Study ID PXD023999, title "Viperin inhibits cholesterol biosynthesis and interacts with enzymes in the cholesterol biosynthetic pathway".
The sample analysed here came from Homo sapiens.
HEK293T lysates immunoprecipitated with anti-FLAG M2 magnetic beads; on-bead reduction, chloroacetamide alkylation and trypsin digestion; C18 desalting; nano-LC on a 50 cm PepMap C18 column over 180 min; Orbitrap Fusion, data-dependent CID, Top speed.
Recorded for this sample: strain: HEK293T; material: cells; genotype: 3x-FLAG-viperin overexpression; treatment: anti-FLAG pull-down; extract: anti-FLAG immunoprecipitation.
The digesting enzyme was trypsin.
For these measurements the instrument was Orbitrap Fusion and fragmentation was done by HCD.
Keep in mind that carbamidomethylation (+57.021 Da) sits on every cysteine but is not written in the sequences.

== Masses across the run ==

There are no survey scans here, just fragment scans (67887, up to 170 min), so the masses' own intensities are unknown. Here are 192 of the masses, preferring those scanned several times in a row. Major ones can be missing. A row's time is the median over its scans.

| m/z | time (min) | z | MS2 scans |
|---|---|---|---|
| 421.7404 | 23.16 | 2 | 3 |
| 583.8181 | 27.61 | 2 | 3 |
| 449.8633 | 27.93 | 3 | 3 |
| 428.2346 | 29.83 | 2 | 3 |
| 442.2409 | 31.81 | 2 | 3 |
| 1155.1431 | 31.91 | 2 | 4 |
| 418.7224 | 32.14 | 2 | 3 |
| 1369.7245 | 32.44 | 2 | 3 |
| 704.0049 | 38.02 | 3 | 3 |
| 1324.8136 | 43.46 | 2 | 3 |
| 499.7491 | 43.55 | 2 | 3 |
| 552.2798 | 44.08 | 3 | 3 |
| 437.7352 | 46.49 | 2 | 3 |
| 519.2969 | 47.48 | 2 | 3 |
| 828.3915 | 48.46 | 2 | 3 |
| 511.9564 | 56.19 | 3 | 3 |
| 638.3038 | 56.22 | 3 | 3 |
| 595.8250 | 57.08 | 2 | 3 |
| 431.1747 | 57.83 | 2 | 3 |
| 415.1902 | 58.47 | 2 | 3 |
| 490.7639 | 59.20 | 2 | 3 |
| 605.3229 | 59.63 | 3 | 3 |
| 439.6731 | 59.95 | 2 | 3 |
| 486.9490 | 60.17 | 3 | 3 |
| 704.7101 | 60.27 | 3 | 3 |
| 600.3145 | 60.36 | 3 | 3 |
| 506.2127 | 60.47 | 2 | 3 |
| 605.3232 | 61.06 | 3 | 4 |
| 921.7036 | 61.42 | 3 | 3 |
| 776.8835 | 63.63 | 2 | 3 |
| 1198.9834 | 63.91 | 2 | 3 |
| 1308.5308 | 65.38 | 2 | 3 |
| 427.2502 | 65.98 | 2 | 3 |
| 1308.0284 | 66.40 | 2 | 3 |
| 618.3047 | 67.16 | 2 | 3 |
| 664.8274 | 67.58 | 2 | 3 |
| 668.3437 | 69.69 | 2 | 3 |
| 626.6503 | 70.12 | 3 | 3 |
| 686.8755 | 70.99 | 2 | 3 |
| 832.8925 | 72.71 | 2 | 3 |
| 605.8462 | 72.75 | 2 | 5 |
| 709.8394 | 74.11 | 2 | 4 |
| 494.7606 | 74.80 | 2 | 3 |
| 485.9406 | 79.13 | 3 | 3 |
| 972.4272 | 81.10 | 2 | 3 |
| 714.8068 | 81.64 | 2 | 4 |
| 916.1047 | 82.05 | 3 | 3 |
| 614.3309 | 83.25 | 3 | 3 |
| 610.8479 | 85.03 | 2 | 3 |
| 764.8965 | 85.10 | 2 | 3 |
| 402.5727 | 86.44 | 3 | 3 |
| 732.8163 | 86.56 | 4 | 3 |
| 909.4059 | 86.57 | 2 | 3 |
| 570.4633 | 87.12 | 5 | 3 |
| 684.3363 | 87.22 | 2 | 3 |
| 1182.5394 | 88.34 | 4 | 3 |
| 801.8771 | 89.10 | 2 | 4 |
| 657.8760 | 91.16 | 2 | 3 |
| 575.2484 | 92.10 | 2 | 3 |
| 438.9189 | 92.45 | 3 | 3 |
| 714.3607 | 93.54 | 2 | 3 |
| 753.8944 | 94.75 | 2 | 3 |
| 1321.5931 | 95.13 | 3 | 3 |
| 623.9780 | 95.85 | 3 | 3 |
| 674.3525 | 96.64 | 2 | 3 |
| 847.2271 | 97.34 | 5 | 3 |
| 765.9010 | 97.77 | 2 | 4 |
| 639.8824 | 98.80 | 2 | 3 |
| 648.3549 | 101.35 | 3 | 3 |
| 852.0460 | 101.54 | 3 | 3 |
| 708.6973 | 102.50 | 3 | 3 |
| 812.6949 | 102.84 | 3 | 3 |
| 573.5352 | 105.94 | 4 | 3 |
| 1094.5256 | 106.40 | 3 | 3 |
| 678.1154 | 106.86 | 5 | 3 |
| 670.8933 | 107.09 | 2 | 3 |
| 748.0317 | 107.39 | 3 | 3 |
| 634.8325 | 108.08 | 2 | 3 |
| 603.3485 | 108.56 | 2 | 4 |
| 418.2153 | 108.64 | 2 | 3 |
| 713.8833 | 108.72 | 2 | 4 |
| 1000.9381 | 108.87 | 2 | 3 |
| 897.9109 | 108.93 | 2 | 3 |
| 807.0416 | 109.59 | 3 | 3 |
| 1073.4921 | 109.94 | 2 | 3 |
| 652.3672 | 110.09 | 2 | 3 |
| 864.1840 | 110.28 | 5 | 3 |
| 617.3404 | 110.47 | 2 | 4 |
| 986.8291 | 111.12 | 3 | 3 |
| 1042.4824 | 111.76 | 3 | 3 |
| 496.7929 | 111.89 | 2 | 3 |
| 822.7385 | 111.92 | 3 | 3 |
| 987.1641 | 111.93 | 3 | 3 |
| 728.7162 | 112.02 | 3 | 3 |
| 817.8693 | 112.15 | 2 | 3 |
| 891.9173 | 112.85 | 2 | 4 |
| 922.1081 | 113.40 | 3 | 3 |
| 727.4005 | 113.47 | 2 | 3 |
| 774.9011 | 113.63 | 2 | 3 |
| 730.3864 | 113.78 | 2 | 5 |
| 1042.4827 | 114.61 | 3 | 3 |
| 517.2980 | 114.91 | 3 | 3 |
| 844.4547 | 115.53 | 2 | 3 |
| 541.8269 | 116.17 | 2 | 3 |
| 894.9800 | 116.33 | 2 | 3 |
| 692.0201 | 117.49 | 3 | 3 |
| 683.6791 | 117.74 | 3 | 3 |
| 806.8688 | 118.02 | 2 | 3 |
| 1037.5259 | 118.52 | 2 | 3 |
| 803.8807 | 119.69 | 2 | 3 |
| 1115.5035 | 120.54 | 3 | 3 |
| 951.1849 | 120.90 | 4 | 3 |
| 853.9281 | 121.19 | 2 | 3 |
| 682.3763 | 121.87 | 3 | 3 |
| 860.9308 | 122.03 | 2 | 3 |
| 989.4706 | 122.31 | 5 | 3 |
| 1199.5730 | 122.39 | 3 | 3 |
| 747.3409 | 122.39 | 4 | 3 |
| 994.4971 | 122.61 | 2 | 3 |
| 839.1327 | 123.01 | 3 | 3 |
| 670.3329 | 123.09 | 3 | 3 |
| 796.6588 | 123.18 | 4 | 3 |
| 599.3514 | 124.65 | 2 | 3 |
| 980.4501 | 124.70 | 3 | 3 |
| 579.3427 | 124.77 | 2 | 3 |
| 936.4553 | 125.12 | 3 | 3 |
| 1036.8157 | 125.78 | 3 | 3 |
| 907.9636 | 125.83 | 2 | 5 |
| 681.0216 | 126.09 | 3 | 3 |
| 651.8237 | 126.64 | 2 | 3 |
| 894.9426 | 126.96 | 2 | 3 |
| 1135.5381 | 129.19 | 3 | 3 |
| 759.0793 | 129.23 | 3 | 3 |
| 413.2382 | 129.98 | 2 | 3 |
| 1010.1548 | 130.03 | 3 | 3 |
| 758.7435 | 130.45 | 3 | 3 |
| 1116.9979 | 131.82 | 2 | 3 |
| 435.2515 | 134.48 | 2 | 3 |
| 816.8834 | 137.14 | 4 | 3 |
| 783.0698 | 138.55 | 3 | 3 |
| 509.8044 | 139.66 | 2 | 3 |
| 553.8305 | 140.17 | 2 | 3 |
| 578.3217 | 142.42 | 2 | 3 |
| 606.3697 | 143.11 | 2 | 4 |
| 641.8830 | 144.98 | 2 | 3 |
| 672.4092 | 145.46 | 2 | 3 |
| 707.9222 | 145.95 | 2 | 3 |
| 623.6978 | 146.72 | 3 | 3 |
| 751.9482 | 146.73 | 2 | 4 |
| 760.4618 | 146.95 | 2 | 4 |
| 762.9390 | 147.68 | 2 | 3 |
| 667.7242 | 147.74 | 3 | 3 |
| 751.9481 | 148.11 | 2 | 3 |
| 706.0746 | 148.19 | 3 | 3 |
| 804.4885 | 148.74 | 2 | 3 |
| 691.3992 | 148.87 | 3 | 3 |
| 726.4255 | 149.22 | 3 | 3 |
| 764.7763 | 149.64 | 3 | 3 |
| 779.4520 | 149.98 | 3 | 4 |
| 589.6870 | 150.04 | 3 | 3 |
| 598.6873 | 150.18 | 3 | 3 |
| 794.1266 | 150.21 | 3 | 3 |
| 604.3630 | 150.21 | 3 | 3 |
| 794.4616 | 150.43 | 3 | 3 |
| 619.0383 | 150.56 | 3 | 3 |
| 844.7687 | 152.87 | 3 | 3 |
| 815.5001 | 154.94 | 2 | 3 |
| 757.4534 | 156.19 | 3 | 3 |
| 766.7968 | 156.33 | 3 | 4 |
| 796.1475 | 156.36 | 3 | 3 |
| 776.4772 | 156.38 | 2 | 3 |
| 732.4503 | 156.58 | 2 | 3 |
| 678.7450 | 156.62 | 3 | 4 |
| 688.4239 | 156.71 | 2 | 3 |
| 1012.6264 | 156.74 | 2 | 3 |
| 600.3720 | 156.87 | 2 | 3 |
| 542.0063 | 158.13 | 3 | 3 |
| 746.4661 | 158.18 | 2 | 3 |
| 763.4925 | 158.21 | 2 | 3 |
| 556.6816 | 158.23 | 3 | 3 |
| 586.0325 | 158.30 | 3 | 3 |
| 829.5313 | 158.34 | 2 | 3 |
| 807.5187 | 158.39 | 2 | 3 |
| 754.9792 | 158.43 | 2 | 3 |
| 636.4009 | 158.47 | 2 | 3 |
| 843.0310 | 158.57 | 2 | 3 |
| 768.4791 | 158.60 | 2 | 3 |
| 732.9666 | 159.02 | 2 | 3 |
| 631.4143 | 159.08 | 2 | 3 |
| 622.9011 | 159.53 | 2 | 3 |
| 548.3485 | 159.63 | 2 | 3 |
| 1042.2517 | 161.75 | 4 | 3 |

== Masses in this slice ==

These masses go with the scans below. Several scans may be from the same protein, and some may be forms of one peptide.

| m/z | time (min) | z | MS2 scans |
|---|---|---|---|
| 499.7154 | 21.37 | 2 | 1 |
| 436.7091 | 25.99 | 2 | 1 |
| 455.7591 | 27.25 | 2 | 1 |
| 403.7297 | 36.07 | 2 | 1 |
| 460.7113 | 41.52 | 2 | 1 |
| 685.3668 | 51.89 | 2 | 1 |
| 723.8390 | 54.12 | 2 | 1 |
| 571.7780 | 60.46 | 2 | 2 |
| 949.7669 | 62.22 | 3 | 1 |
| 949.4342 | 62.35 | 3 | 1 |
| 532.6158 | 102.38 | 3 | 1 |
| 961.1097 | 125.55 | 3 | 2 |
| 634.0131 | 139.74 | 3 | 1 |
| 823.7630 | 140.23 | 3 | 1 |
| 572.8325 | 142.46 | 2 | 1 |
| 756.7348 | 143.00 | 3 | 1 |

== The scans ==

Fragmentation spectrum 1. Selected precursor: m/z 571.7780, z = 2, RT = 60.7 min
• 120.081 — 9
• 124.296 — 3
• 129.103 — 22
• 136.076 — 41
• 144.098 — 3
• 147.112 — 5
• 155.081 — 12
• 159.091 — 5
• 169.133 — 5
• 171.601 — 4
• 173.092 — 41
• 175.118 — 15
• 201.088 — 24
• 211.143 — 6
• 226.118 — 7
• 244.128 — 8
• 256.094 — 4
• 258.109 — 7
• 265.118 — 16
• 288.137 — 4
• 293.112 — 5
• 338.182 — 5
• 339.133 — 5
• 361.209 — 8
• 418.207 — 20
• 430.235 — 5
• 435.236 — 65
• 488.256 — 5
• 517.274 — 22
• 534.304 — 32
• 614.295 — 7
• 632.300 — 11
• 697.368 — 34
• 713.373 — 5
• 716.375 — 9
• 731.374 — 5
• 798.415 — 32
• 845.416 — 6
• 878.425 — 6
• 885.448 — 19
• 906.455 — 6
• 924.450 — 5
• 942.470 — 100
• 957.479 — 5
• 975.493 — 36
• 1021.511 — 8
Sequence: AEGSTYVPYR [secure, 99%]
From: Kinesin-1 heavy chain (KIF5B, P33176)
Fragment assignments: {"942.470": "y8", "435.236": "y3", "173.092": "a2", "136.076": "imm. Y", "697.368": "y5", "534.304": "y4", "798.415": "y6", "201.088": "b2", "517.274": "y4-17", "418.207": "y3-17", "885.448": "y7", "265.118": "int(TY)", "175.118": "y1", "258.109": "b3", "338.182": "y2"}

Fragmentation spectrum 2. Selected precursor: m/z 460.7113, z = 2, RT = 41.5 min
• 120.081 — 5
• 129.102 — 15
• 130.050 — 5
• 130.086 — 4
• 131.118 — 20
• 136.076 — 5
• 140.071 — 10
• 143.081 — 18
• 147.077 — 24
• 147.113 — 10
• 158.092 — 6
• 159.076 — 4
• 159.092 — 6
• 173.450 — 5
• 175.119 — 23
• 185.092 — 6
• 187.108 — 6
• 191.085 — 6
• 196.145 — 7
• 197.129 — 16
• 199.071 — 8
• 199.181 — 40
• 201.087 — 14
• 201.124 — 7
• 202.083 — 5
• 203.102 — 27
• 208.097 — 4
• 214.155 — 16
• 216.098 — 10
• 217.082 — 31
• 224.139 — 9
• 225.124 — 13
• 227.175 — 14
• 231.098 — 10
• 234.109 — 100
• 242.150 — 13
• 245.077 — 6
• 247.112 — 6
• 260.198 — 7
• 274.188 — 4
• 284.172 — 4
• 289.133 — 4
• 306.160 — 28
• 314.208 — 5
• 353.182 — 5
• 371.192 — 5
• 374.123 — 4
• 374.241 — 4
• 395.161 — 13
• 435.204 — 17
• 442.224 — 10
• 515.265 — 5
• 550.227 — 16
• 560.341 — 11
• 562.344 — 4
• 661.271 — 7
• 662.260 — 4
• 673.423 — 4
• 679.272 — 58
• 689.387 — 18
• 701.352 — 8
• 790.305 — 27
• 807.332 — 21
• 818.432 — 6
Sequence: LQEDEMR [secure, 99%]
From: UBX domain-containing protein 1 (UBXN1, Q04323)
Fragment assignments: {"679.272": "y5", "306.160": "y2", "790.305": "y6-17", "175.119": "y1", "807.332": "y6", "435.204": "y3", "550.227": "y4", "214.155": "a2", "242.150": "b2", "225.124": "b2-17", "395.161": "y6-18^2", "224.139": "b2-18", "158.092": "y1-17", "353.182": "b3-18", "371.192": "b3", "374.123": "int(EDE)", "289.133": "y2-17"}

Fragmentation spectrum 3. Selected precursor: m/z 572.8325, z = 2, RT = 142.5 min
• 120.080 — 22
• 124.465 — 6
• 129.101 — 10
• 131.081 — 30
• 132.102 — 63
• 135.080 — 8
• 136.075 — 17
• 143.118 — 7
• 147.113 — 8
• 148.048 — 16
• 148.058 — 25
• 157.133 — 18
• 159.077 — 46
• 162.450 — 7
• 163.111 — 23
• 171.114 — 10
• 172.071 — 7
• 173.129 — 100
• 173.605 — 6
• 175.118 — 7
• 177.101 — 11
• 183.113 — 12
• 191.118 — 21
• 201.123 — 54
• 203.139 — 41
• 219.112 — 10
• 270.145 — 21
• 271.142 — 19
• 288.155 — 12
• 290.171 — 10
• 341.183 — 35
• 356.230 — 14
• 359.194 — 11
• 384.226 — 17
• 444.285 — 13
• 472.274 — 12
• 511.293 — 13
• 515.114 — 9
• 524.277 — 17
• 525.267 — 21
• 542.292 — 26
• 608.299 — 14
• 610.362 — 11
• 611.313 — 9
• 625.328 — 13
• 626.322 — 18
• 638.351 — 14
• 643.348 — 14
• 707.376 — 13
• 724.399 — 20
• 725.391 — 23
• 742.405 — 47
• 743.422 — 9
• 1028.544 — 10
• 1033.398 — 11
Sequence: SLSALGNVISAL [secure, 99%]
From: Kinesin-1 heavy chain (KIF5B, P33176) (or a close relative)
Fragment assignments: {"173.129": "a2", "132.102": "y1", "201.123": "b2", "742.405": "b8", "159.077": "int(SA)", "203.139": "y2", "341.183": "b4-18", "131.081": "int(SA-28)", "725.391": "b8-17", "270.145": "b3-18", "724.399": "b8-18", "271.142": "int(GNV)", "626.322": "b7-17", "384.226": "int(LGNV)", "643.348": "b7", "625.328": "b7-18", "444.285": "a5", "511.293": "b6-18", "288.155": "b3", "183.113": "b2-18", "472.274": "b5", "359.194": "b4", "290.171": "y3", "171.114": "int(LG)", "143.118": "int(LG-28)", "172.071": "int(GN)"}

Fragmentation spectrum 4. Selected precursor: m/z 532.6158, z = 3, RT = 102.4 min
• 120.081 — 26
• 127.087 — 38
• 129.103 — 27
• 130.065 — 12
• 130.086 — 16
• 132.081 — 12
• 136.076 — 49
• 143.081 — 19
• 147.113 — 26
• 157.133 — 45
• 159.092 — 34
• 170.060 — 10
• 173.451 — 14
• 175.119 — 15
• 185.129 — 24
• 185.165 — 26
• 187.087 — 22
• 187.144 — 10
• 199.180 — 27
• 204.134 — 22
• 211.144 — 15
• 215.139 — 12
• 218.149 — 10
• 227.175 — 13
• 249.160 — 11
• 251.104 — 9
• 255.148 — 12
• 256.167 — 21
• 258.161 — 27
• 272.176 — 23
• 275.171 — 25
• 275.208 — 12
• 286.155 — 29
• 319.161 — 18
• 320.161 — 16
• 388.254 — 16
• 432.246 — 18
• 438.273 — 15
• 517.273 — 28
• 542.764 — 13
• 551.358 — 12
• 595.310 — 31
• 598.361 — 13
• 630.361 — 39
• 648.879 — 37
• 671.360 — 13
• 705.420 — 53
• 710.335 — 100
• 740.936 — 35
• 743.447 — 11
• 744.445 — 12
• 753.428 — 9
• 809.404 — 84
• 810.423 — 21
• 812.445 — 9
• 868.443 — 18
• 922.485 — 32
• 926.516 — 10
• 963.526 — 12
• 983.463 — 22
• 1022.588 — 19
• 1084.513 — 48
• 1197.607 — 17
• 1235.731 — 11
Sequence: VWILTDDSDIYKK [secure, 98%]
From: WD repeat-containing protein 75 (WDR75, Q8IWA0)
Fragment assignments: {"136.076": "imm. Y", "1084.513": "y9", "159.092": "imm. W", "286.155": "b2", "258.161": "a2", "129.103": "y1-18", "147.113": "y1", "983.463": "y8", "868.443": "y7", "1197.607": "y10", "130.086": "y1-17", "438.273": "y3", "542.764": "y9^2", "551.358": "y4", "275.208": "y2", "753.428": "y6"}
Likely co-fragmented peptide: AALVDYLDGK [z=2] - b2 143.081, y2 204.134, b3 256.167, y3 319.161, y4 432.246, y5 595.310, y6 710.335, y7 809.404, y8 922.485

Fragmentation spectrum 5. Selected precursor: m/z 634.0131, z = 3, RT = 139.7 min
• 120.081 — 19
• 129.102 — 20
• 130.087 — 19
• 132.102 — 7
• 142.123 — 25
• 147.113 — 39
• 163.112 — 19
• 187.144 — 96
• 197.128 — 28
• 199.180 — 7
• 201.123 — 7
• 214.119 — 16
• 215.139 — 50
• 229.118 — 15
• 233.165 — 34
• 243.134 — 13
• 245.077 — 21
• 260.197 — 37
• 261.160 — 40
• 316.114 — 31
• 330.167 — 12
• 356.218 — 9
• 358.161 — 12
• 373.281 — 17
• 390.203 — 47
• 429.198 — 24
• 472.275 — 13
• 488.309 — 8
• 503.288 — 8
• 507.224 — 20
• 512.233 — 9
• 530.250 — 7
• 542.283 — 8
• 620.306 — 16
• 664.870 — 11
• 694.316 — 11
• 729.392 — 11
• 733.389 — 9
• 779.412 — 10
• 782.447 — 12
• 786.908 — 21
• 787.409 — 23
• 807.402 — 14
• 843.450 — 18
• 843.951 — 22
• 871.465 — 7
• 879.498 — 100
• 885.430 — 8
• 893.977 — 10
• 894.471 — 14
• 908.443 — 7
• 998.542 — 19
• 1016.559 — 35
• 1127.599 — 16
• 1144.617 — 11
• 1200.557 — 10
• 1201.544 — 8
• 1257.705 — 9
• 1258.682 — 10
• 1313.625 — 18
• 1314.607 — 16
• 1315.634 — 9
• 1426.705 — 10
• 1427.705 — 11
Sequence: ITLDEALQHPFFDLLK [secure, 99%]
From: Dual specificity protein kinase CLK4 (CLK4, Q9HAZ1)
Fragment assignments: {"879.498": "y7", "187.144": "y3^2", "215.139": "b2", "147.113": "y1", "260.197": "y2", "1016.559": "y8", "316.114": "int(DEA)", "197.128": "b2-18", "429.198": "int(LDEA)", "787.409": "y13^2 M+1", "843.951": "y14^2 M+1", "245.077": "int(DE)", "786.908": "y13^2", "129.102": "y1-18", "507.224": "int(PFFD)", "120.081": "imm. F", "998.542": "y8-18", "130.087": "y1-17", "843.450": "y14^2", "373.281": "y3", "620.306": "int(PFFDL)", "1127.599": "y9-17", "229.118": "int(LD)", "894.471": "y15^2 M+1", "330.167": "int(TLD)", "782.447": "y6", "358.161": "int(LDE)", "1144.617": "y9", "729.392": "y12^2", "664.870": "y11^2", "893.977": "y15^2", "1257.705": "y10", "733.389": "int(PFFDLL)", "488.309": "y4", "201.123": "int(LD-28)"}

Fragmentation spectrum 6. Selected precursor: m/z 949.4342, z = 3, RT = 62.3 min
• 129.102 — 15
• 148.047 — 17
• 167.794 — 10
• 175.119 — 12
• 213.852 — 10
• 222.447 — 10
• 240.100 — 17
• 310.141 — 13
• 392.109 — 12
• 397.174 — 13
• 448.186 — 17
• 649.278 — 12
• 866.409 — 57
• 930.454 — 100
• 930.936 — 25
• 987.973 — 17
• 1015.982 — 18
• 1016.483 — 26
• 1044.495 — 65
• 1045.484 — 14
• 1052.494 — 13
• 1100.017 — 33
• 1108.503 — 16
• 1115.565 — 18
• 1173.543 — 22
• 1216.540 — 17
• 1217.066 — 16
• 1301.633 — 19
Sequence: EPTSSEQGGLEGSGSAAGEGKPALSEEER [probable, 90%]
From: UBX domain-containing protein 1 (UBXN1, Q04323)
Fragment assignments: {"930.454": "y8", "1044.495": "y22^2", "866.409": "y18^2", "1100.017": "y23-17^2", "1016.483": "y21^2 M+1", "930.936": "y19^2", "1301.633": "y12", "1115.565": "y10", "1015.982": "y21^2", "310.141": "b3-18", "397.174": "b4-18", "649.278": "y5", "175.119": "y1"}

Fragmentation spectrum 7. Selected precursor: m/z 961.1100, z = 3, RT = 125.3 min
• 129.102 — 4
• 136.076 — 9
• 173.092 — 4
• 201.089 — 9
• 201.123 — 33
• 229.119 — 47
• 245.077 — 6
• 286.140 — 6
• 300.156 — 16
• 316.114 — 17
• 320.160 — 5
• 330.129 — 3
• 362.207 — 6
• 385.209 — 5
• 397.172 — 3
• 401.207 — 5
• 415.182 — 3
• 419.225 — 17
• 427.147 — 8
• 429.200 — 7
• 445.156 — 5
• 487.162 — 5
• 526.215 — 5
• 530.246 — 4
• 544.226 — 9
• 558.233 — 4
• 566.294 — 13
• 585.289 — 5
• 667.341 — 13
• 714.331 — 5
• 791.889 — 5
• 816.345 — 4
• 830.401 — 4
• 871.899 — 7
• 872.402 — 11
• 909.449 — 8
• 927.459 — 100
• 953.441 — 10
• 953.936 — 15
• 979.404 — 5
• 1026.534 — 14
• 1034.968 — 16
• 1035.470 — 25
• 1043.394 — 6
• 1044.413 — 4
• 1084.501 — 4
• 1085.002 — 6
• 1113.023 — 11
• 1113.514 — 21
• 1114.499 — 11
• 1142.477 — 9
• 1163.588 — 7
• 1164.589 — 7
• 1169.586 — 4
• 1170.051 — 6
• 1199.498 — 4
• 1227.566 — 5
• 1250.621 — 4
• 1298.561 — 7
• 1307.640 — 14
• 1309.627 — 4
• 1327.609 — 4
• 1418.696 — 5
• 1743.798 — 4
Sequence: VEVEQGETSVPPGSALVGPSCVM(ox)DDFR picked at isotope +3 [uncertain, 45%]; or QEPKDEKGDGASTAEEGPQPAPEQEEK [outside chance, 10%]; or none of these [uncertain, 45%]
Different peptides fit this precursor.
From: Histone-lysine N-methyltransferase SETD2 (SETD2, Q9BYW2), if the peptide is right
Fragment assignments (best match): {"229.119": "b2", "201.123": "a2", "872.402": "b8", "1142.477": "y9", "1298.561": "y11", "585.289": "b5", "1309.627": "b13", "1199.498": "y10"}

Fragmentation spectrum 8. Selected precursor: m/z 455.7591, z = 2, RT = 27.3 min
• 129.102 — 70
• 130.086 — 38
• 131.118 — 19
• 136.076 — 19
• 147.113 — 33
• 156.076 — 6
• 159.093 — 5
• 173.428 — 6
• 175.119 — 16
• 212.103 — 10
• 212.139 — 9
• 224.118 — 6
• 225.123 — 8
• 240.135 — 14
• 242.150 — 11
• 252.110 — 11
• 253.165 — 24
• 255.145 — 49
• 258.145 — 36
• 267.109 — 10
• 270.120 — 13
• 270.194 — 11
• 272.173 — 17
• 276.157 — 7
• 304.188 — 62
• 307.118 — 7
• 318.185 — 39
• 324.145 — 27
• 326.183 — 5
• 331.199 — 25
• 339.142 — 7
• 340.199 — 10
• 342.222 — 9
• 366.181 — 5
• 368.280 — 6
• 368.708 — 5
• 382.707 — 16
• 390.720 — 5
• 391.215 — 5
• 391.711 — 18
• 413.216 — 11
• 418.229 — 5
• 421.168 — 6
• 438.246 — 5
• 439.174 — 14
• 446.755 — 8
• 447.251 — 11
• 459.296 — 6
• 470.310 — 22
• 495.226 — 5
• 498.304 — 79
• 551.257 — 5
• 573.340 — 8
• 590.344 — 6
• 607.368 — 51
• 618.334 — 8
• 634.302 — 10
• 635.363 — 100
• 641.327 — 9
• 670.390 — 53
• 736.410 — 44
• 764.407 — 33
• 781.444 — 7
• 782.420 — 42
Sequence: LRVEHEK [probable, 85%]; or none of these [outside chance, 15%]
From: Kinesin-1 heavy chain (KIF5B, P33176)
Fragment assignments: {"635.363": "b5", "498.304": "b4", "129.102": "y1-18", "607.368": "a5", "736.410": "a6", "318.185": "b5^2", "130.086": "y1-17", "258.145": "y2-18", "764.407": "b6", "147.113": "y1", "253.165": "b2-17", "470.310": "a4", "382.707": "b6^2", "270.194": "b2", "447.251": "precursor-17^2", "413.216": "y3", "641.327": "y5", "446.755": "precursor-18^2", "618.334": "b5-17", "276.157": "y2"}

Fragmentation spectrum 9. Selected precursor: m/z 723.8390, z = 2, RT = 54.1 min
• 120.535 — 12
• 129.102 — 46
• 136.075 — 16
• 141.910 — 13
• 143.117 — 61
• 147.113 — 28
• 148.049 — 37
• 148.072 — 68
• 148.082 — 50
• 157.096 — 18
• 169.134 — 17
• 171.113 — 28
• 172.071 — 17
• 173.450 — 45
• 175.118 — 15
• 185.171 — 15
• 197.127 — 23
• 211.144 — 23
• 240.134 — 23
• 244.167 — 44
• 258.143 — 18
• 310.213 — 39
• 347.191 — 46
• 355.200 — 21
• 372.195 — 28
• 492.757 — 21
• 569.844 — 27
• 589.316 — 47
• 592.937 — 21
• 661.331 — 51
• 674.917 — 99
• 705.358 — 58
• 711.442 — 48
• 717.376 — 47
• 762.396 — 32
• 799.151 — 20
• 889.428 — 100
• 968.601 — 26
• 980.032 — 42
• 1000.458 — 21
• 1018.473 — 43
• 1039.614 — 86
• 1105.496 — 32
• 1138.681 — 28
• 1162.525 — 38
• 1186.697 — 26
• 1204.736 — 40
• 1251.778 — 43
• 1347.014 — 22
Sequence: GINGSEGDGAEIAEK [secure, 99%]
From: Cytoplasmic dynein 2 light intermediate chain 1 (DYNC2LI1, Q8TCX1)
Fragment assignments: {"889.428": "y9", "143.117": "a2", "717.376": "y7", "589.316": "y5", "347.191": "y3", "129.102": "y1-18", "1018.473": "y10", "1162.525": "y12", "1105.496": "y11", "147.113": "y1", "171.113": "b2", "1000.458": "y10-18", "258.143": "y2-18"}

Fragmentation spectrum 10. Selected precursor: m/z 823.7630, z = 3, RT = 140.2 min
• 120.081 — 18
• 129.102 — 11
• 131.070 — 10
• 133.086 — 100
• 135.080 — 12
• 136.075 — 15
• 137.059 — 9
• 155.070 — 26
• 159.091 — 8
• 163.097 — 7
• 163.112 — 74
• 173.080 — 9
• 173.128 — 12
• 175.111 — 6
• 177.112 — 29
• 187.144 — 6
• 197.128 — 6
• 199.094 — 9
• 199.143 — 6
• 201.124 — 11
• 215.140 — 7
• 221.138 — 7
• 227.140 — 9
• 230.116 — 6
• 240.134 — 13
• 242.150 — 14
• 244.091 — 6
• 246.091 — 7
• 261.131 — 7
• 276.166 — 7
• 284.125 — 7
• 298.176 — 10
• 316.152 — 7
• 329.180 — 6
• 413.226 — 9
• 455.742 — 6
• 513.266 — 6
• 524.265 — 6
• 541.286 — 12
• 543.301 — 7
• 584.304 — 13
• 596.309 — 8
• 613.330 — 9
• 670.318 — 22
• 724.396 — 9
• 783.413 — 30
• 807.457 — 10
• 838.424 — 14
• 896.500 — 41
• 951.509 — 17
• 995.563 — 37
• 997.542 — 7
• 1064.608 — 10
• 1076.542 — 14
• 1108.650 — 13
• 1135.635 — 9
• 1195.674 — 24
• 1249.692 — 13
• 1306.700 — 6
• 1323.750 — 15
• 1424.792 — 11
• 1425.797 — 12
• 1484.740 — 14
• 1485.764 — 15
Sequence: GSLQDSVMNLTQSIVLLEQHTR [secure, 99%]
From: Intermembrane lipid transfer protein VPS13D (VPS13D, Q5THJ4)
Fragment assignments: {"896.500": "y7", "995.563": "y8", "783.413": "y6", "1195.674": "y10", "670.318": "y5", "1323.750": "y11", "1108.650": "y9", "240.134": "b3-18", "541.286": "y4", "1425.797": "y12 M+1", "1424.792": "y12", "413.226": "y3", "276.166": "y2", "1306.700": "y11-17", "329.180": "int(SLQ)", "524.265": "y4-17"}

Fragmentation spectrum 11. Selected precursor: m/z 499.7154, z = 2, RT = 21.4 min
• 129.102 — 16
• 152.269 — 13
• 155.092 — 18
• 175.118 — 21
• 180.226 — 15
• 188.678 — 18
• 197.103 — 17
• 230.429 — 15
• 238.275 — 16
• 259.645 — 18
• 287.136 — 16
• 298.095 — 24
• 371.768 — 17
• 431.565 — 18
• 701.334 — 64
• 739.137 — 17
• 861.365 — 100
Sequence: HCSSHQSR [probable, 90%]
From: Dual specificity protein kinase CLK4 (CLK4, Q9HAZ1)
Fragment assignments: {"861.365": "y7", "701.334": "y6", "298.095": "b2", "175.118": "y1"}

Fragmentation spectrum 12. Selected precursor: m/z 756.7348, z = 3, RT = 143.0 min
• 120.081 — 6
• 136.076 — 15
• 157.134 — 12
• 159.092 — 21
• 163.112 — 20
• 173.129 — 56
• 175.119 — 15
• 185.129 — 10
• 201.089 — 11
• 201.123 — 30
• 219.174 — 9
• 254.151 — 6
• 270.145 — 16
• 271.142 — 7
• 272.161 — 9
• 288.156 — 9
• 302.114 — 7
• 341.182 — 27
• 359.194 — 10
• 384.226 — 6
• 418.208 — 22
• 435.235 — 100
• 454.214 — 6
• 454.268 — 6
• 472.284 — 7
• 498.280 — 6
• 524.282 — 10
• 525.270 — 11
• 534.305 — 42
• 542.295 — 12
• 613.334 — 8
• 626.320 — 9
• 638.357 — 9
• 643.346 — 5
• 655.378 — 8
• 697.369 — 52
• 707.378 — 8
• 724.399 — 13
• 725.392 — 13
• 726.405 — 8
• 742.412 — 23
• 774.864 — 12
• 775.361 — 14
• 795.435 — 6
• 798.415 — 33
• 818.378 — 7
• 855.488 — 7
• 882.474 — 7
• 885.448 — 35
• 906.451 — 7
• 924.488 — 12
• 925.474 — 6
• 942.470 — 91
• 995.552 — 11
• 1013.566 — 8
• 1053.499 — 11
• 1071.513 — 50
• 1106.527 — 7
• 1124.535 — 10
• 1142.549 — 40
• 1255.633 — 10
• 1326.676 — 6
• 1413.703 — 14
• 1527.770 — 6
Compared with scan 3, this peptide measures about 1123.53 Da heavier. The peaks in common include scan 3's b2, b3, b4, b7 and b8. Shifted by that mass: that scan's y1 to 1255.633 (y11 here), y2 to 1326.676 (y12 here), y3 to 1413.703 (y13 here).
Sequence: SLSALGNVISALAEGSTYVPYR [secure, 99%]
From: Kinesin-1 heavy chain (KIF5B, P33176)
Fragment assignments: {"435.235": "y3", "942.470": "y8", "173.129": "a2", "697.369": "y5", "1071.513": "y9", "534.305": "y4", "1142.549": "y10", "885.448": "y7", "798.415": "y6", "201.123": "b2", "341.182": "b4-18", "742.412": "b8", "418.208": "y3-17", "270.145": "b3-18", "136.076": "imm. Y", "175.119": "y1", "1413.703": "y13", "725.392": "b8-17", "724.399": "b8-18", "157.134": "int(AL-28)", "1053.499": "y9-18", "201.089": "int(AE)", "995.552": "b11-18", "1255.633": "y11", "359.194": "b4", "1124.535": "y10-18", "185.129": "int(AL)", "272.161": "int(LSA)", "288.156": "b3", "626.320": "b7-17", "1013.566": "b11", "271.142": "int(GNV)", "855.488": "b9", "454.268": "b5-18", "1326.676": "y12", "384.226": "int(LGNV)", "254.151": "int(LSA-18)", "643.346": "b7"}

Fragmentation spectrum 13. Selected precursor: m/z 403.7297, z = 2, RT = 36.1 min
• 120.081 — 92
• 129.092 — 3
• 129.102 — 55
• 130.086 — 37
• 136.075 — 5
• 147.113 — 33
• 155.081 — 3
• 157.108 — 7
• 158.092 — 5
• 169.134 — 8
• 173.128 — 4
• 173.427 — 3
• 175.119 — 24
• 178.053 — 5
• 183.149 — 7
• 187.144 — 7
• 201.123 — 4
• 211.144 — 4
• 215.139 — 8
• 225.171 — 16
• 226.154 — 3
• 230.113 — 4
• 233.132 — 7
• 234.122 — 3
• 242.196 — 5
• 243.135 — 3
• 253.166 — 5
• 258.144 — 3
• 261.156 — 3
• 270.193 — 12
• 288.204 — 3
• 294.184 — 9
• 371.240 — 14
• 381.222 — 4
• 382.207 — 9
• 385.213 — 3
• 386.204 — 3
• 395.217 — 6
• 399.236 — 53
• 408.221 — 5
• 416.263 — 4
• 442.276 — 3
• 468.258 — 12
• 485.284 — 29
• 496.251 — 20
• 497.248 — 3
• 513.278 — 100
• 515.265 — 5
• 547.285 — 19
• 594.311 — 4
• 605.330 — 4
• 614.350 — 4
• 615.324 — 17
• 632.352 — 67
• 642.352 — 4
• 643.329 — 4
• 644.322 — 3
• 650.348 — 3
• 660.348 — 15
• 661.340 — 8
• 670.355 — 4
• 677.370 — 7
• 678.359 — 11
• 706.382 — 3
Sequence: REIGGFK [probable, 95%]
From: Dynein regulatory complex protein 9 (IQCG, Q9H095)
Fragment assignments: {"513.278": "b5", "120.081": "imm. F", "632.352": "y6-18", "129.102": "y1-18", "399.236": "b3", "130.086": "y1-17", "147.113": "y1", "485.284": "a5", "496.251": "b5-17", "660.348": "b6", "371.240": "a3", "382.207": "b3-17", "294.184": "y2", "215.139": "int(EI-28)", "395.217": "precursor-17^2", "408.221": "y4", "643.329": "b6-17", "381.222": "b3-18", "650.348": "y6", "243.135": "int(EI)", "261.156": "y5^2"}

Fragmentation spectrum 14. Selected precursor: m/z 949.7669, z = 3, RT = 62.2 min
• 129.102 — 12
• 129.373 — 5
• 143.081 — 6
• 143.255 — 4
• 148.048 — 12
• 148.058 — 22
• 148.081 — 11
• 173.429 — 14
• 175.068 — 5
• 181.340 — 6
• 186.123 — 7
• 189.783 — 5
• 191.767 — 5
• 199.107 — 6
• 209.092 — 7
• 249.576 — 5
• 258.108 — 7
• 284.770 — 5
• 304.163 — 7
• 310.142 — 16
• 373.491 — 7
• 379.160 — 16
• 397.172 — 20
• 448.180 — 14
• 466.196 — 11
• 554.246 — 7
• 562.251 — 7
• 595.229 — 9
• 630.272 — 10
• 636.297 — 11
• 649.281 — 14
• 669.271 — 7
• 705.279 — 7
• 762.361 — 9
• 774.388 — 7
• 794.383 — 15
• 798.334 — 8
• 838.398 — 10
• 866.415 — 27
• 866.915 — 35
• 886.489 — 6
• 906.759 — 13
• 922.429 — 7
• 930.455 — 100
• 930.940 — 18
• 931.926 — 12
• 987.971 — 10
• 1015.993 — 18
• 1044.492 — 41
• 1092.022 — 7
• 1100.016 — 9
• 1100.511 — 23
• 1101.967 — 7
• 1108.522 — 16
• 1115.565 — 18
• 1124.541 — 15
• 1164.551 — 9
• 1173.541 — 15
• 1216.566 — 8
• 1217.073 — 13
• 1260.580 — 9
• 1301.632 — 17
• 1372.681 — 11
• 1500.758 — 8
Sequence: EPTSSEQGGLEGSGSAAGEGKPALSEEER picked at isotope +1 [favoured, 80%]; or EPTSSEQ(deam)GGLEGSGSAAGEGKPALSEEER [outside chance, 10%]
Either deamidation, or the instrument picked a heavier isotope.
From: UBX domain-containing protein 1 (UBXN1, Q04323)
Fragment assignments (best match): {"930.455": "y8", "1044.492": "y22^2", "866.915": "y18^2 M+1", "866.415": "y18^2", "1100.511": "y23-17^2 M+1", "397.172": "b4-18", "1015.993": "y21^2", "1115.565": "y10", "930.940": "y19^2", "1301.632": "y12", "310.142": "b3-18", "1108.522": "y23^2", "794.383": "y16^2", "649.281": "y5", "1217.073": "y25^2 M+1", "1372.681": "y13", "630.272": "int(PTSSEQ)", "762.361": "y6", "1164.551": "y24-17^2", "1100.016": "y23-17^2", "798.334": "b8-18", "1216.566": "y25^2", "304.163": "y2", "562.251": "y4", "922.429": "y19-17^2", "209.092": "b2-18", "258.108": "int(EQ)", "186.123": "int(GK)", "199.107": "a2", "143.081": "int(AA)"}

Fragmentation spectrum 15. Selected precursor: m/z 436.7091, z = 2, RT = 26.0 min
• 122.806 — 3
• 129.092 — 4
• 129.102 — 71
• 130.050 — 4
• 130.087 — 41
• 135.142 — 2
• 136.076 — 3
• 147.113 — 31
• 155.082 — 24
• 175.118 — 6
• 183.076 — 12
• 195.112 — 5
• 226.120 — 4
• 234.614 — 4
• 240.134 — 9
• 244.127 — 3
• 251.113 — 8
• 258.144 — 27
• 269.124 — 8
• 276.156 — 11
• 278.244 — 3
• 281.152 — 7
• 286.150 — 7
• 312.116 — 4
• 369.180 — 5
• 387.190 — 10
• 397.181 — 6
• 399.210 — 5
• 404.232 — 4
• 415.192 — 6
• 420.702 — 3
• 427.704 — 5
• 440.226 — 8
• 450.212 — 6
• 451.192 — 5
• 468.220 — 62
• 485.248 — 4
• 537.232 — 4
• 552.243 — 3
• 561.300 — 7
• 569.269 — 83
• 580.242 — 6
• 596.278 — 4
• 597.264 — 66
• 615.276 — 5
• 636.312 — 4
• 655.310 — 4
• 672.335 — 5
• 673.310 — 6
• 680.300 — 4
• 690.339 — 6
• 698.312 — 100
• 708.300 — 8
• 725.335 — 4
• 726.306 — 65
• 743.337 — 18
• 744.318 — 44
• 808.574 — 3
Sequence: (pyro)-QAEREEK [secure, 99%]
From: Small nuclear ribonucleoprotein-associated proteins B and B' (SNRPB, P14678)
Fragment assignments: {"698.312": "a6", "569.269": "a5", "129.102": "y1-18", "597.264": "b5", "726.306": "b6", "468.220": "b4", "130.087": "y1-17", "147.113": "y1", "258.144": "y2-18", "155.082": "a2", "183.076": "b2", "276.156": "y2", "387.190": "y3-18", "440.226": "a4", "708.300": "b6-18", "286.150": "int(ER)", "561.300": "y4", "281.152": "y4^2", "673.310": "y5-17", "415.192": "int(ERE)", "580.242": "b5-17", "397.181": "int(ERE-18)", "690.339": "y5", "450.212": "b4-18", "451.192": "b4-17", "672.335": "y5-18", "427.704": "precursor-18^2", "234.614": "b4^2", "312.116": "b3"}

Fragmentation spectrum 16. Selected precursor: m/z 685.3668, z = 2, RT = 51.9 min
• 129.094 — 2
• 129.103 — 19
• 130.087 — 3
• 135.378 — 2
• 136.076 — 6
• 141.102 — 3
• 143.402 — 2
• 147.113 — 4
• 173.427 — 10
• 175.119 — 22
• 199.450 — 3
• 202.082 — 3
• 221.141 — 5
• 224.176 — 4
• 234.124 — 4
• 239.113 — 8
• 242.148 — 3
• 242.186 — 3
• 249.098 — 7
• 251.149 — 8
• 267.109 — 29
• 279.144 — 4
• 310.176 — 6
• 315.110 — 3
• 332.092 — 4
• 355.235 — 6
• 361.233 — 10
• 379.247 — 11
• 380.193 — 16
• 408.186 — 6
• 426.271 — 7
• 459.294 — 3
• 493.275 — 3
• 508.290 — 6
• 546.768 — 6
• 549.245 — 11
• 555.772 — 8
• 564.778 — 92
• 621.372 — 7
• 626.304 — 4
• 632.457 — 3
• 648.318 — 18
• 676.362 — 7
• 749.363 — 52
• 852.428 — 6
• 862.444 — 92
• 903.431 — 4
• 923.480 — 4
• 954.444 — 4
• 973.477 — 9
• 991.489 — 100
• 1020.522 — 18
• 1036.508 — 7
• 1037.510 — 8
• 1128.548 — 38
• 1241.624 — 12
Sequence: KLHELTVMQDR [secure, 99%]
From: Kinesin-1 heavy chain (KIF5B, P33176)
Fragment assignments: {"991.489": "y8", "564.778": "y9^2", "862.444": "y7", "749.363": "y6", "1128.548": "y9", "267.109": "int(HE)", "175.119": "y1", "648.318": "y5", "380.193": "int(LHE)", "1241.624": "y10", "549.245": "y4", "379.247": "b3", "361.233": "b3-18", "973.477": "y8-18", "239.113": "int(HE-28)", "251.149": "int(LH)", "555.772": "y9-18^2", "676.362": "precursor-18^2", "621.372": "b5", "249.098": "int(HE-18)", "508.290": "b4", "224.176": "b2-18", "242.186": "b2", "493.275": "int(LHEL)"}

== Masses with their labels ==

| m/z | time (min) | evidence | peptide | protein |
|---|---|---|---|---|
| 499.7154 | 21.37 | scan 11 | HCSSHQSR | CLK4 |
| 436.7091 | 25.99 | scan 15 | (pyro)-QAEREEK | SNRPB |
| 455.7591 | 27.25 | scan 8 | LRVEHEK | KIF5B |
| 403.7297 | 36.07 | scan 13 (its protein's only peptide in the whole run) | REIGGFK | IQCG (rests on one peptide) |
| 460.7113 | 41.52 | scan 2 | LQEDEMR | UBXN1 |
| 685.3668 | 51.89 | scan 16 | KLHELTVMQDR | KIF5B |
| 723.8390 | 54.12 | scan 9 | GINGSEGDGAEIAEK | DYNC2LI1 |
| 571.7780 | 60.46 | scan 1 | AEGSTYVPYR | KIF5B |
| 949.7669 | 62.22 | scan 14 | EPTSSEQGGLEGSGSAAGEGKPALSEEER picked at isotope +1 (uncertain) | UBXN1 |
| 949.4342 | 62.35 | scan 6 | EPTSSEQGGLEGSGSAAGEGKPALSEEER | UBXN1 |
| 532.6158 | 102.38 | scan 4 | VWILTDDSDIYKK | WDR75 |
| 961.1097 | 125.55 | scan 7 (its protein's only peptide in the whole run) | VEVEQGETSVPPGSALVGPSCVM(ox)DDFR picked at isotope +3 (only a guess) | SETD2, if the peptide is right (rests on one peptide) |
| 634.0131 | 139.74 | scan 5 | ITLDEALQHPFFDLLK | CLK4 |
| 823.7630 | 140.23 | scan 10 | GSLQDSVMNLTQSIVLLEQHTR | VPS13D |
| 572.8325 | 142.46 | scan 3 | SLSALGNVISAL | KIF5B (or a close relative) |
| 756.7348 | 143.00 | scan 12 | SLSALGNVISALAEGSTYVPYR | KIF5B |

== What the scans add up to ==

- Scans 1, 3, 8, 12 and 16: 5 peptides of Kinesin-1 heavy chain (KIF5B, P33176). These scans cover residues 257-278, 747-753 and 764-774 of its 963 residues. 1 of the peptides could also come from a close relative.
- Scans 2, 6 and 14: 2 peptides of UBX domain-containing protein 1 (UBXN1, Q04323). These scans cover residues 63-91 and 138-144 of its 297 residues.
- Scans 5 and 11: 2 peptides of Dual specificity protein kinase CLK4 (CLK4, Q9HAZ1). These scans cover residues 120-127 and 464-479 of its 481 residues.